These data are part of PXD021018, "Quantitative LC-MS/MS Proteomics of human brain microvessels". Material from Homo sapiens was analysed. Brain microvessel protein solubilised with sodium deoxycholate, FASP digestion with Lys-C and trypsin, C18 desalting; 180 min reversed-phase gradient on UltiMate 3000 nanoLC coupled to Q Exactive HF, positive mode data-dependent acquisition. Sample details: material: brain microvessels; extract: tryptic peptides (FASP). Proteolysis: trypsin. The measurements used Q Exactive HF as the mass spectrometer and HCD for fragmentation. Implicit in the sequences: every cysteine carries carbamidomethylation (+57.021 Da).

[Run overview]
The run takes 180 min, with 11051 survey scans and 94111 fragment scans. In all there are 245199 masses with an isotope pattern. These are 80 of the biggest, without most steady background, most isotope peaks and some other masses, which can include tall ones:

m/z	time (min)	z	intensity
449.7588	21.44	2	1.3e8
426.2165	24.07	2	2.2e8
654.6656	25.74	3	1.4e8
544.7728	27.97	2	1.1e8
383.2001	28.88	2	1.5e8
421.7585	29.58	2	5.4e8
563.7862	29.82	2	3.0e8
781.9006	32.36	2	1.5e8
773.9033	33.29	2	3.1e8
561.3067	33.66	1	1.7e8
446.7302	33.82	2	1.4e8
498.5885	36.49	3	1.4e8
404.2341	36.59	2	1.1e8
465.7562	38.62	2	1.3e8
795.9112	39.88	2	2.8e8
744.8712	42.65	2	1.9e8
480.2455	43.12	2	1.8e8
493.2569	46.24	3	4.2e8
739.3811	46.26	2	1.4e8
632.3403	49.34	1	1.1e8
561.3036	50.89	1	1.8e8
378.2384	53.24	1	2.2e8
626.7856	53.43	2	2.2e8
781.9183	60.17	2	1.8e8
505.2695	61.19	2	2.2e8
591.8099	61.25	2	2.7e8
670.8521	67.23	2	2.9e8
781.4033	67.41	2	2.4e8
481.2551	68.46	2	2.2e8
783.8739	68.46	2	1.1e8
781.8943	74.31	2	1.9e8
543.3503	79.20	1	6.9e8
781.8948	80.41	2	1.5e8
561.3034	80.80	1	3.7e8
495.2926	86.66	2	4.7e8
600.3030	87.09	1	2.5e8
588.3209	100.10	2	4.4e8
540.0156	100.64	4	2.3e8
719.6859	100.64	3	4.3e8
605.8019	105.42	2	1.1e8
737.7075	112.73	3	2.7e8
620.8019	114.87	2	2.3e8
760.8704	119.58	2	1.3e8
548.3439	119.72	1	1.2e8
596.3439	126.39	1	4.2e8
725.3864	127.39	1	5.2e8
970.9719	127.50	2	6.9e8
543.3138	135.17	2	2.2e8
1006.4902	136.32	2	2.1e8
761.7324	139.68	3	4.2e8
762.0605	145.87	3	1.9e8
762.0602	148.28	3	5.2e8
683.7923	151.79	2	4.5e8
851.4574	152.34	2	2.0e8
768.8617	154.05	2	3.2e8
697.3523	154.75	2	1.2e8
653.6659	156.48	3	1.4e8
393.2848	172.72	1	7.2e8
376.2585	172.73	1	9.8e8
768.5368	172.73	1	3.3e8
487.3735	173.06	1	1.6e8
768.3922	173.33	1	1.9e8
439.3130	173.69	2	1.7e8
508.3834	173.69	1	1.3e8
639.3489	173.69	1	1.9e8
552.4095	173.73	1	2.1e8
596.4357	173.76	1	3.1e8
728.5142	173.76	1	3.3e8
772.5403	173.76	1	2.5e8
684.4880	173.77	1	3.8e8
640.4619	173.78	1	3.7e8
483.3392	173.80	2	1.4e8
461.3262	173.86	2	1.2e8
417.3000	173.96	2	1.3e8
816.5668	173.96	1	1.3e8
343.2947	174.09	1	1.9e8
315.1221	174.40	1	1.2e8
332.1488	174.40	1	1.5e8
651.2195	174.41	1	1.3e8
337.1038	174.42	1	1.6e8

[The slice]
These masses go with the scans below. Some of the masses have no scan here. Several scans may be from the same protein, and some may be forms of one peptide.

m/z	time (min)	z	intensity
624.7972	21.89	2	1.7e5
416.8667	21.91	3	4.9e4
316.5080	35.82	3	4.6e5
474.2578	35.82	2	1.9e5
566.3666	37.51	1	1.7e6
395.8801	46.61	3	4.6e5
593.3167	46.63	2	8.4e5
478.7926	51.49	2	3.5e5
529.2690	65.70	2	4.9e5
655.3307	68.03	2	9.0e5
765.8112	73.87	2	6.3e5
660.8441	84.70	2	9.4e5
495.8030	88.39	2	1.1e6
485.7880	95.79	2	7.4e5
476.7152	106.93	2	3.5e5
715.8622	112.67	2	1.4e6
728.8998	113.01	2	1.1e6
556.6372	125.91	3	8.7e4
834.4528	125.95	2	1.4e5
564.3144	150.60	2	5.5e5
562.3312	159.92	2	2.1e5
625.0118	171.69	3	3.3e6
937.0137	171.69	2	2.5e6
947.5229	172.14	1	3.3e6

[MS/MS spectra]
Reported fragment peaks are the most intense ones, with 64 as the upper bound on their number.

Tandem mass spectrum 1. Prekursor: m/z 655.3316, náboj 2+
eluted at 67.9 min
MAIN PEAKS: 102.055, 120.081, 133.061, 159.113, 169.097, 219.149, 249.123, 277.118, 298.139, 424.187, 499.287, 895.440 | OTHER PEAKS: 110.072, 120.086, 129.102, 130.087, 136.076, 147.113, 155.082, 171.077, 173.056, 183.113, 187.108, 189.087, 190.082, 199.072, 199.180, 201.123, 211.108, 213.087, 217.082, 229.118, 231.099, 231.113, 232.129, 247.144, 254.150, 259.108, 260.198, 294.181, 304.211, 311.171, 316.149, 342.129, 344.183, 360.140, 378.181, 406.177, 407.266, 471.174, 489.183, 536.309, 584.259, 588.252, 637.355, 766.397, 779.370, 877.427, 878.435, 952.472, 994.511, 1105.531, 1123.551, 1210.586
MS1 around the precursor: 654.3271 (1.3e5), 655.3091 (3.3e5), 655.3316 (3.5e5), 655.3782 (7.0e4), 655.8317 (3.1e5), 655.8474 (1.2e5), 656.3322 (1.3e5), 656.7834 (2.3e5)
Identified fragments:
  102.055 imm E
  120.081 imm F
  129.102 y1-H2O
  130.087 y1-NH3
  147.113 y1
  159.113 a2
  169.097 b2-H2O
  187.108 b2
  294.181 y2
  298.139 b3-H2O
  316.149 b3
  342.129 EET-H2O internal
  344.183 TEI internal
  360.140 EET internal
  407.266 y3
  489.183 EETE internal
  536.309 y4
  637.355 y5
  766.397 y6
  877.427 y7-H2O
  895.440 y7
  994.511 y8
  1105.531 y9-H2O
  1123.551 y9
  1210.586 y10
Candidate: VSEVEETEIFK
Est. probability: 99%
Protein: Exportin-1 (XPO1, O14980)

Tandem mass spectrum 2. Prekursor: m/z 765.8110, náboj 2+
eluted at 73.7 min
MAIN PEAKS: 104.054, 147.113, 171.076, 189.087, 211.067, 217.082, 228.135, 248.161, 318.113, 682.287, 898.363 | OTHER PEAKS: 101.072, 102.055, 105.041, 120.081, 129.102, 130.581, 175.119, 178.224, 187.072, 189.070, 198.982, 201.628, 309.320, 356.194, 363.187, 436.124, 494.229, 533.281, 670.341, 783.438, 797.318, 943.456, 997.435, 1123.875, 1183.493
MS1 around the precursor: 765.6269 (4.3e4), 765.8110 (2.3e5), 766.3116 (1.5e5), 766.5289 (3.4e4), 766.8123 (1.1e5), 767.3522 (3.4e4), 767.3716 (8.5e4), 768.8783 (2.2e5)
Identified fragments:
  102.055 imm E
  104.054 imm M
  129.102 y1-H2O
  147.113 y1
  187.072 GE internal
  189.070 MG internal
  189.087 a2
  217.082 b2
  248.161 y2
  318.113 EMG internal
  363.187 y3
  494.229 y4
  682.287 y6
  797.318 y7
  898.363 y8
  997.435 y9
  1183.493 y11
Candidate: SEMGEVTDGMMDTK
Est. probability: 99%
Protein: PAT complex subunit CCDC47 (CCDC47, Q96A33)

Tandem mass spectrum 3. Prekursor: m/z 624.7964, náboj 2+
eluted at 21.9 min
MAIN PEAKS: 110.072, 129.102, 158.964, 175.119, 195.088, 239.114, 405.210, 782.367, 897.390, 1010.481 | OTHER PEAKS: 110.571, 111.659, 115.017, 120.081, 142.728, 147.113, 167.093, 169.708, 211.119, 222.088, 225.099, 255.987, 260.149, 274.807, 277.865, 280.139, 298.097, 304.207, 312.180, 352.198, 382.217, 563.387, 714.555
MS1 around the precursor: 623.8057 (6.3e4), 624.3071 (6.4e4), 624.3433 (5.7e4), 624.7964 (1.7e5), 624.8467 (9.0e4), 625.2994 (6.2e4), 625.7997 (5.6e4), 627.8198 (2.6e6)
Identified fragments:
  110.072 imm H
  175.119 y1
  211.119 a2
  239.114 b2
  352.198 b3
  405.210 y3
  782.367 y6
  897.390 y7
  1010.481 y8
Candidate: THLDYVDTER
Est. probability: 99%
Protein: Exportin-1 (XPO1, O14980)

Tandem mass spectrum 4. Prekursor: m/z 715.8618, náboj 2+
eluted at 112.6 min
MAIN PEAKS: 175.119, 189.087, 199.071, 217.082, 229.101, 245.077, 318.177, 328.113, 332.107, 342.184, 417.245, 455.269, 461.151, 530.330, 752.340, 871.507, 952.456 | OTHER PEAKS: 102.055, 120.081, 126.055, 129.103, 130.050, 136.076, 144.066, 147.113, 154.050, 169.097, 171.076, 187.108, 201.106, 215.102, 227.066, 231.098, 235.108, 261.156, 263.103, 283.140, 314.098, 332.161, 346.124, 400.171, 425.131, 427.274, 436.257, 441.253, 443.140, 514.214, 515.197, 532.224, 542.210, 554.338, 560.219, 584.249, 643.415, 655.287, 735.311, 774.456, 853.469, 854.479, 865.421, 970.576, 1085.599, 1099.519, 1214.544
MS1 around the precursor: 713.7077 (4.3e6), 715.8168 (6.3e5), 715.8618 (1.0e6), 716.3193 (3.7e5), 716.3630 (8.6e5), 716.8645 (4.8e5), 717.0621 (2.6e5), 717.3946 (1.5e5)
Identified fragments:
  102.055 imm E
  129.103 y1-H2O
  147.113 y1
  187.108 DV-CO internal
  189.087 a2
  199.071 b2-H2O
  201.106 PM-CO internal
  215.102 DV internal
  217.082 b2
  227.066 ED-H2O internal
  229.101 PM internal
  231.098 TE internal
  245.077 ED internal
  261.156 y2
  318.177 y3
  328.113 b3-H2O
  342.184 PMI internal
  346.124 b3
  417.245 y4
  436.257 y8++
  441.253 VPMI internal
  443.140 b4-H2O
  455.269 PMIL internal
  461.151 b4
  530.330 y5
  532.224 a5
  542.210 b5-H2O
  554.338 PMILV internal
  560.219 b5
  643.415 y6
  774.456 y7
  854.479 y8-NH3
  871.507 y8
  970.576 y9
  1085.599 y10
Candidate: DTEDVPMILVGNK
Est. probability: 99%
Protein: Ras-related protein Rap-1A (RAP1A, P62834)
Probable second peptide in the scan: SEDFSLPAYMDR [z=2] - y1 175.119, b3 332.107, y4 584.249, y5 655.287, y6 752.340, y7 865.421, y8 952.456, y9 1099.519, y10 1214.544

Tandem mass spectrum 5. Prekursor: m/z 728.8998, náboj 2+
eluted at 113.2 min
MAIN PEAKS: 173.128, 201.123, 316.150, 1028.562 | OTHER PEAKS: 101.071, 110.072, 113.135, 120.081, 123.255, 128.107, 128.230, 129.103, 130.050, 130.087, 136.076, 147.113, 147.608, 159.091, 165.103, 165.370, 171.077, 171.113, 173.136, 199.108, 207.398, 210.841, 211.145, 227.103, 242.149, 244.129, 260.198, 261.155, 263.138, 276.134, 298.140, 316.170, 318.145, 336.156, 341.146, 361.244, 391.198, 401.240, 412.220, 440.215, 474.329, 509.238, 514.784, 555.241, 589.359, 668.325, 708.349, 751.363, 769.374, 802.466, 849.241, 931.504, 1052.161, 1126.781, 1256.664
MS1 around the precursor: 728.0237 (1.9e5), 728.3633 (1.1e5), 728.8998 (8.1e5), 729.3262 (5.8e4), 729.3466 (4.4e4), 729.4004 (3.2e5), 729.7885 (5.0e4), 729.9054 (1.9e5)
Identified fragments:
  129.103 y1-H2O
  130.087 y1-NH3
  147.113 y1
  173.128 a2
  199.108 PE-CO internal
  201.123 b2
  211.145 IP internal
  227.103 PE internal
  260.198 y2
  298.140 b3-H2O
  316.150 b3
  341.146 PEN internal
  361.244 y3
  440.215 PENV internal
  474.329 y4
  514.784 y9++
  555.241 PENVD internal
  589.359 y5
  668.325 PENVDI internal
  751.363 b7-H2O
  769.374 b7
  802.466 y7
  931.504 y8
  1028.562 y9
  1256.664 y11
Candidate: TVDIPENVDITLK
Est. probability: 99%
Protein: Large ribosomal subunit protein uL6 (RPL9, P32969)

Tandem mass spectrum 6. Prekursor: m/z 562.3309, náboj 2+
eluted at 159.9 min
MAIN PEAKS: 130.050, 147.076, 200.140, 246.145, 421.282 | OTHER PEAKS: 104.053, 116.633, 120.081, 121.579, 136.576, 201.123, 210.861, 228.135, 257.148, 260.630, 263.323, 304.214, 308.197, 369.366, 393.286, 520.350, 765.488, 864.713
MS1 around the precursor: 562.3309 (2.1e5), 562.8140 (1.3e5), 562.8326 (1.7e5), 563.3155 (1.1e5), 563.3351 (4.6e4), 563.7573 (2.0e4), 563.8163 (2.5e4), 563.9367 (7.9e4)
Identified fragments:
  104.053 imm M
  130.050 y1-NH3
  147.076 y1
  200.140 a2
  228.135 b2
  246.145 y2
  308.197 PPL internal
  421.282 PPLL internal
  520.350 PPLLV internal
  765.488 y7
Candidate: NLMPPLLVVQ
Est. probability: 85%
Protein: Vacuolar protein sorting-associated protein 11 homolog (VPS11, Q9H270)

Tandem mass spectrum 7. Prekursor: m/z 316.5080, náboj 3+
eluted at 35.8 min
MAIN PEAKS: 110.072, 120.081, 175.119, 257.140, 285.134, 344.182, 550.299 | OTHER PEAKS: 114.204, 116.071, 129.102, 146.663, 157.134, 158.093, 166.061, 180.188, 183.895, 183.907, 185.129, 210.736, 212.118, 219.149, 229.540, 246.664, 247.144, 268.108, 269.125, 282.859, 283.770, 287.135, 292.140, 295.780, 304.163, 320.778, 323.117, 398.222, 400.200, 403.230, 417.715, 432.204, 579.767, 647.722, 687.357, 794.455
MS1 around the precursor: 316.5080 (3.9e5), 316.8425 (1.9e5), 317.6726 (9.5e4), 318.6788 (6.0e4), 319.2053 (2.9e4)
Identified fragments:
  110.072 imm H
  120.081 imm F
  158.093 y1-NH3
  175.119 y1
  219.149 FV-CO internal
  247.144 FV internal
  257.140 FH-CO internal
  285.134 FH internal
  287.135 y2-NH3
  304.163 y2
  344.182 y5++
  398.222 b3
  403.230 y3
  417.715 y6++
  432.204 FHF internal
  550.299 y4
  687.357 y5
Candidate: LFHFVER
Est. probability: 99%
Protein: Junctional cadherin 5-associated protein (JCAD, Q9P266)

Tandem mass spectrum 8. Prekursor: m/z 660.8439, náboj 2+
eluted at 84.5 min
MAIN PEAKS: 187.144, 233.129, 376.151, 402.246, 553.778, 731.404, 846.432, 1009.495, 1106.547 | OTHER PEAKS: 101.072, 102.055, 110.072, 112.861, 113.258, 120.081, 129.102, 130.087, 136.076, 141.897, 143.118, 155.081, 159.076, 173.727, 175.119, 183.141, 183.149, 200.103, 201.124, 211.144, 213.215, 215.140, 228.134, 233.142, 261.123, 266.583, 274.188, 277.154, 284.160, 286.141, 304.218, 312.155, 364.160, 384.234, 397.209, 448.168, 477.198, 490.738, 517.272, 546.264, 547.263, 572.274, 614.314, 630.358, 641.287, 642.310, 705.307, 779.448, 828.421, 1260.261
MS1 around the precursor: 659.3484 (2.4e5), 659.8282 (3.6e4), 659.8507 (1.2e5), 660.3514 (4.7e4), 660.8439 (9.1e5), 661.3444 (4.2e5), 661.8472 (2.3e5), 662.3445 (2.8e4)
Identified fragments:
  101.072 imm Q
  136.076 imm Y
  175.119 y1
  183.149 LP-CO internal
  187.144 a2
  211.144 LP internal
  215.140 b2
  228.134 QV internal
  233.129 PY-CO internal
  261.123 PY internal
  274.188 y2
  376.151 PYD internal
  384.234 y3-H2O
  402.246 y3
  477.198 PYDT internal
  517.272 y4
  553.778 y9++
  572.274 b5-H2O
  630.358 y5
  705.307 PYDTLD internal
  731.404 y6
  828.421 y7-H2O
  846.432 y7
  1009.495 y8
  1106.547 y9
Candidate: TLPYDTLDQVR
Est. probability: 99%
Protein: NADH-ubiquinone oxidoreductase 75 kDa subunit, mitochondrial (NDUFS1, P28331)

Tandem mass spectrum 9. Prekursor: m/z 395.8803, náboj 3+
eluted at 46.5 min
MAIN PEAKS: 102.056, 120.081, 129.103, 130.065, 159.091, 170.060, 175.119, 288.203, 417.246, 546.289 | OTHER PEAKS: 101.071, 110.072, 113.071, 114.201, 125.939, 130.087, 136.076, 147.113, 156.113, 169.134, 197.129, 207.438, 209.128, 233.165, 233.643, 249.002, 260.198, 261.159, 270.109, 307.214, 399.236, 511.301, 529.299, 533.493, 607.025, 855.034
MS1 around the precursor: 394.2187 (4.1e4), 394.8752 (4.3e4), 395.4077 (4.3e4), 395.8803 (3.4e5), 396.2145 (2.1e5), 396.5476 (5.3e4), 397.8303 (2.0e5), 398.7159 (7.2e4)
Identified fragments:
  102.056 imm E
  159.091 imm W
  169.134 PV-CO internal
  175.119 y1
  197.129 PV internal
  209.128 y3++
  288.203 y2
  307.214 b3-H2O
  399.236 y3-H2O
  417.246 y3
  511.301 b4
  546.289 y4
Candidate: KPVWEEELR
Est. probability: 99%
Protein: Junctional cadherin 5-associated protein (JCAD, Q9P266)

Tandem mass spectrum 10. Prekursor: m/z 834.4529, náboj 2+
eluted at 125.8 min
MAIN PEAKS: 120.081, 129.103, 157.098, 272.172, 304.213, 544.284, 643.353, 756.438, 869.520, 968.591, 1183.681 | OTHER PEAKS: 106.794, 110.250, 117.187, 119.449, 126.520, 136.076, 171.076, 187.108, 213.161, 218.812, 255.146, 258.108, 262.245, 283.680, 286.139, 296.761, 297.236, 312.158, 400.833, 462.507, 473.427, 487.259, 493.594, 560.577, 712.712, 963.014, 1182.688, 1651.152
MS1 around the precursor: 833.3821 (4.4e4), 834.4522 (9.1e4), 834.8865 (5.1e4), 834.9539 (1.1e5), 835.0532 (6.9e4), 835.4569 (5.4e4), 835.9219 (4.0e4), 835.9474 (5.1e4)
Identified fragments:
  129.103 a2
  157.098 b2
  213.161 VL internal
  255.146 y2-NH3
  272.172 y2
  286.139 b3
  487.259 y4
  544.284 y5
  643.353 y6
  756.438 y7
  869.520 y8
  968.591 y9
  1182.688 y11
  1183.681 y11 M+1
Candidate: GVEEADVVLLVGTNPR
Est. probability: 99%
Protein: NADH-ubiquinone oxidoreductase 75 kDa subunit, mitochondrial (NDUFS1, P28331)

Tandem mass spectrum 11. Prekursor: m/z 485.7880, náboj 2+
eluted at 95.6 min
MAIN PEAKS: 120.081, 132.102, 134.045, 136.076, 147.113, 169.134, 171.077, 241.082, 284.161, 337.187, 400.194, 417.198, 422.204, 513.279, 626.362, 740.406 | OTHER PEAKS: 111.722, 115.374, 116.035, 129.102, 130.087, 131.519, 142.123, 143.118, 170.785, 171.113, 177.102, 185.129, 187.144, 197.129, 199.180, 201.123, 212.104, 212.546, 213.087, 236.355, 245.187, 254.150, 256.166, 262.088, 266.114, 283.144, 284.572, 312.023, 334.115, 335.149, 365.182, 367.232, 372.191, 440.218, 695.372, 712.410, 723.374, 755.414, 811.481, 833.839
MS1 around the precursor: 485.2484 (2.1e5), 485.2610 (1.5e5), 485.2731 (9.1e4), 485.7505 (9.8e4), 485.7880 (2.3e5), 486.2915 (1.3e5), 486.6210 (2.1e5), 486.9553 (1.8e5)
Identified fragments:
  132.102 y1
  400.194 b3
  513.279 b4
  626.362 b5
  712.410 a6
  723.374 b6-NH3
  740.406 b6
Candidate: RQDLLNVL
Est. probability: 98%
Protein: PAT complex subunit CCDC47 (CCDC47, Q96A33)

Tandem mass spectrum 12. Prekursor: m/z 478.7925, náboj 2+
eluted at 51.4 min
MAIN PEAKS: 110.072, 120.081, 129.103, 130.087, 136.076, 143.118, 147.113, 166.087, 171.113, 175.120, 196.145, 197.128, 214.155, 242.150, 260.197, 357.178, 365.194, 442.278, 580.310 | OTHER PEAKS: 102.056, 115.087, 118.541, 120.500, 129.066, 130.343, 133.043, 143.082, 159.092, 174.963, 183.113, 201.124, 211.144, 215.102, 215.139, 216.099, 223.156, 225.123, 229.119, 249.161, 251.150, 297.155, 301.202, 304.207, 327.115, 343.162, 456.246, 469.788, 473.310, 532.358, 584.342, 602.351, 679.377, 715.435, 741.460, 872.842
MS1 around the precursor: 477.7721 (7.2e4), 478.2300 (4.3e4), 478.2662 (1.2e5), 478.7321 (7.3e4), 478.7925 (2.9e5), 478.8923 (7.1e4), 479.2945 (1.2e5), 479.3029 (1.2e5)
Identified fragments:
  102.056 imm E
  129.103 y1-H2O
  130.087 y1-NH3
  147.113 y1
  214.155 a2
  225.123 b2-NH3
  242.150 b2
  260.197 y2
  343.162 ENV internal
  357.178 LEN internal
  456.246 LENV internal
  469.788 prec-H2O++
  473.310 y4
  580.310 b5-H2O
  584.342 y5-H2O
  602.351 y5
  679.377 b6-H2O
  715.435 y6
Candidate: QILENVIK
Est. probability: 99%
Protein: Exportin-1 (XPO1, O14980)

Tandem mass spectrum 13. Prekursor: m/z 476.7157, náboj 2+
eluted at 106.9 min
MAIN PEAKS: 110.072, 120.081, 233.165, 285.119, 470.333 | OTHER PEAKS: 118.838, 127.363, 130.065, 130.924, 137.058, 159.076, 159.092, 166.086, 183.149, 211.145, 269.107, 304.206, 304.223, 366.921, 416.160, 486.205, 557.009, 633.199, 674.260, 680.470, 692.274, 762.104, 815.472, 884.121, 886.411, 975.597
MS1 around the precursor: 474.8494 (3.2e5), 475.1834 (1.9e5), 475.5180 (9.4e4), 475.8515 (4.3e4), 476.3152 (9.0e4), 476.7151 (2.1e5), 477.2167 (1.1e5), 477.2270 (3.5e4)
Identified fragments:
  110.072 imm H
  120.081 imm F
  233.165 a2
  269.107 MH internal
  285.119 y2
  416.160 y3
  674.260 y5-H2O
  692.274 y5
Candidate: LFEFMHE
Est. probability: 90%
Protein: Exportin-1 (XPO1, O14980)

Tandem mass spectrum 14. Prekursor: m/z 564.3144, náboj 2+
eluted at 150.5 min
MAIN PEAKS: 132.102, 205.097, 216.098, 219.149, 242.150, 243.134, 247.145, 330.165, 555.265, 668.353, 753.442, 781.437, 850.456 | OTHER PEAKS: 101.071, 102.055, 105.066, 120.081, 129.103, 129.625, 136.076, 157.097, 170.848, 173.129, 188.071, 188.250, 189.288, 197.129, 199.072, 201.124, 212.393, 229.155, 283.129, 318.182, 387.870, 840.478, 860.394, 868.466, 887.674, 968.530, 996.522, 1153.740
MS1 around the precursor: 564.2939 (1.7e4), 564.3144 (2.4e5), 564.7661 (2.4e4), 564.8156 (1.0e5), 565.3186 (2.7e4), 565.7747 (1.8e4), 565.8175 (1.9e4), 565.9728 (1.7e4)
Identified fragments:
  101.071 imm Q
  132.102 y1
  173.129 IS-CO internal
  201.124 IS internal
  216.098 SQ internal
  242.150 y2-H2O
  243.134 y2-NH3
  330.165 y3-NH3
  555.265 b4
  668.353 b5
  753.442 a6
  781.437 b6
  840.478 a7
  850.456 b7-H2O
  868.466 b7
  968.530 a8
  996.522 b8
Candidate: RPWDLISQL
Est. probability: 99%
Protein: Junctional cadherin 5-associated protein (JCAD, Q9P266)

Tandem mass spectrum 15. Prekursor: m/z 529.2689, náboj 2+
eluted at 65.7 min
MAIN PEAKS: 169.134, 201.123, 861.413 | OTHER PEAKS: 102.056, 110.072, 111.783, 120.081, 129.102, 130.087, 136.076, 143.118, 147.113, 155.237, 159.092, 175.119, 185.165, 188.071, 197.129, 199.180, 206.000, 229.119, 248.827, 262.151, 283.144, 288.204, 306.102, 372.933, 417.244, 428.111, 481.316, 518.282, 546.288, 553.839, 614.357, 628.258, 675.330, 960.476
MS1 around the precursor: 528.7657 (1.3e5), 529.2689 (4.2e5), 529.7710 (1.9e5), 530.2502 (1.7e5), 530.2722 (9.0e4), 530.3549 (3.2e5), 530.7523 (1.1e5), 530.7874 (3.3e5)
Against scan 9, this peptide measures about 128.10 Da lighter. Recurring here: that scan's y1, y2, y3 and y4.
Identified fragments:
  102.056 imm E
  159.092 imm W
  169.134 a2
  175.119 y1
  197.129 b2
  288.204 y2
  417.244 y3
  546.288 y4
  675.330 y5
  861.413 y6
  960.476 y7
Candidate: PVWEEELR
Est. probability: 99%
Protein: Junctional cadherin 5-associated protein (JCAD, Q9P266)

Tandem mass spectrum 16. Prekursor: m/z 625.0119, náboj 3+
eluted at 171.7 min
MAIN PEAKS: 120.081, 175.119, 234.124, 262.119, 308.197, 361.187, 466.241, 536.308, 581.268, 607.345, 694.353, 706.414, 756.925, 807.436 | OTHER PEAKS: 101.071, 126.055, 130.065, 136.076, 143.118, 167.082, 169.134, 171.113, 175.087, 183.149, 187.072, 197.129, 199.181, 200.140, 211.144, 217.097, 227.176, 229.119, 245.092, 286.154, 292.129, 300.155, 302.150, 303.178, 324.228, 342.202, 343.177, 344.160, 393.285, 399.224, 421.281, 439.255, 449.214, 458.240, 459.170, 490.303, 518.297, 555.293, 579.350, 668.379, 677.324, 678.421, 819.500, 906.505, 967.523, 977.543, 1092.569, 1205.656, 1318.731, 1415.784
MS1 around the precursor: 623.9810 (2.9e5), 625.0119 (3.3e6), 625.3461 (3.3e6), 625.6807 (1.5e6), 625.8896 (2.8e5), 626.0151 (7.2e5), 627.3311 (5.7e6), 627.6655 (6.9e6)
Identified fragments:
  101.071 imm Q
  120.081 imm F
  136.076 imm Y
  143.118 AV-CO internal
  169.134 VP-CO internal
  171.113 AV internal
  175.119 y1
  183.149 PL-CO internal
  187.072 DA internal
  197.129 VP internal
  199.181 LL-CO internal
  211.144 PL internal
  227.176 LL internal
  229.119 LD internal
  234.124 a2
  245.092 b2-NH3
  262.119 b2
  286.154 y2-NH3
  292.129 YQ internal
  300.155 LDA internal
  303.178 y2
  308.197 PPL internal
  324.228 PLL internal
  342.202 LLD internal
  343.177 b3-H2O
  344.160 b3-NH3
  361.187 b3
  399.224 LDAV internal
  421.281 PPLL internal
  439.255 PLLD internal
  449.214 y3-NH3
  458.240 b4
  466.241 y3
  536.308 PPLLD internal
  555.293 b5
  581.268 y4
  607.345 PPLLDA internal
  668.379 b6
  677.324 y5-NH3
  694.353 y5
  756.925 y13++
  807.436 y6
  906.505 y7
  967.523 b9
  977.543 y8
  1092.569 y9
  1205.656 y10
  1318.731 y11
  1415.784 y12
Candidate: NFVPPLLDAVLIDYQR
Est. probability: 99%
Protein: Exportin-1 (XPO1, O14980)

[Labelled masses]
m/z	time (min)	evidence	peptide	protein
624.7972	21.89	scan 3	THLDYVDTER	XPO1
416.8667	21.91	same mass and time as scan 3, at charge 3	THLDYVDTER	XPO1
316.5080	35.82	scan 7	LFHFVER	JCAD
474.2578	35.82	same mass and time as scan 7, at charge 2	LFHFVER	JCAD
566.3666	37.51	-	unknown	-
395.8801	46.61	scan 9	KPVWEEELR	JCAD
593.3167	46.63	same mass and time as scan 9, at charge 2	KPVWEEELR	JCAD
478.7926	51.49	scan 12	QILENVIK	XPO1
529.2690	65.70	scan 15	PVWEEELR	JCAD
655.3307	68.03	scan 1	VSEVEETEIFK	XPO1
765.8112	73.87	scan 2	SEMGEVTDGMMDTK	CCDC47
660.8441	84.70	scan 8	TLPYDTLDQVR	NDUFS1
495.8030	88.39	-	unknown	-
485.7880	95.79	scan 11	RQDLLNVL	CCDC47
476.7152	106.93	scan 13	LFEFMHE	XPO1
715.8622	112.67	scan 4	DTEDVPMILVGNK	RAP1A
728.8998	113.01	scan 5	TVDIPENVDITLK	RPL9
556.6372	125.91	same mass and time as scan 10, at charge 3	GVEEADVVLLVGTNPR	NDUFS1
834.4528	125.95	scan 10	GVEEADVVLLVGTNPR	NDUFS1
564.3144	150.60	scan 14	RPWDLISQL	JCAD
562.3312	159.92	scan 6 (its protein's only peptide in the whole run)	NLMPPLLVVQ	VPS11 (rests on one peptide)
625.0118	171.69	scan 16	NFVPPLLDAVLIDYQR	XPO1
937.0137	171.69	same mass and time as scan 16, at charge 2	NFVPPLLDAVLIDYQR	XPO1
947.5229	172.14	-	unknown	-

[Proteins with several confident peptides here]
- Scans 1, 3, 12, 13 and 16: 5 peptides of Exportin-1 (XPO1, O14980). These scans cover residues 81-88, 357-367, 465-474, 569-575 and 775-790 of its 1071 residues.
- Scans 2 and 11: 2 peptides of PAT complex subunit CCDC47 (CCDC47, Q96A33). These scans cover residues 227-234 and 303-316 of its 483 residues.
- Scans 7, 9, 14 and 15: 4 peptides of Junctional cadherin 5-associated protein (JCAD, Q9P266). These scans cover residues 166-174, 827-835 and 1216-1222 of its 1359 residues.
- Scans 8 and 10: 2 peptides of NADH-ubiquinone oxidoreductase 75 kDa subunit, mitochondrial (NDUFS1, P28331). These scans cover residues 393-408 and 633-643 of its 727 residues.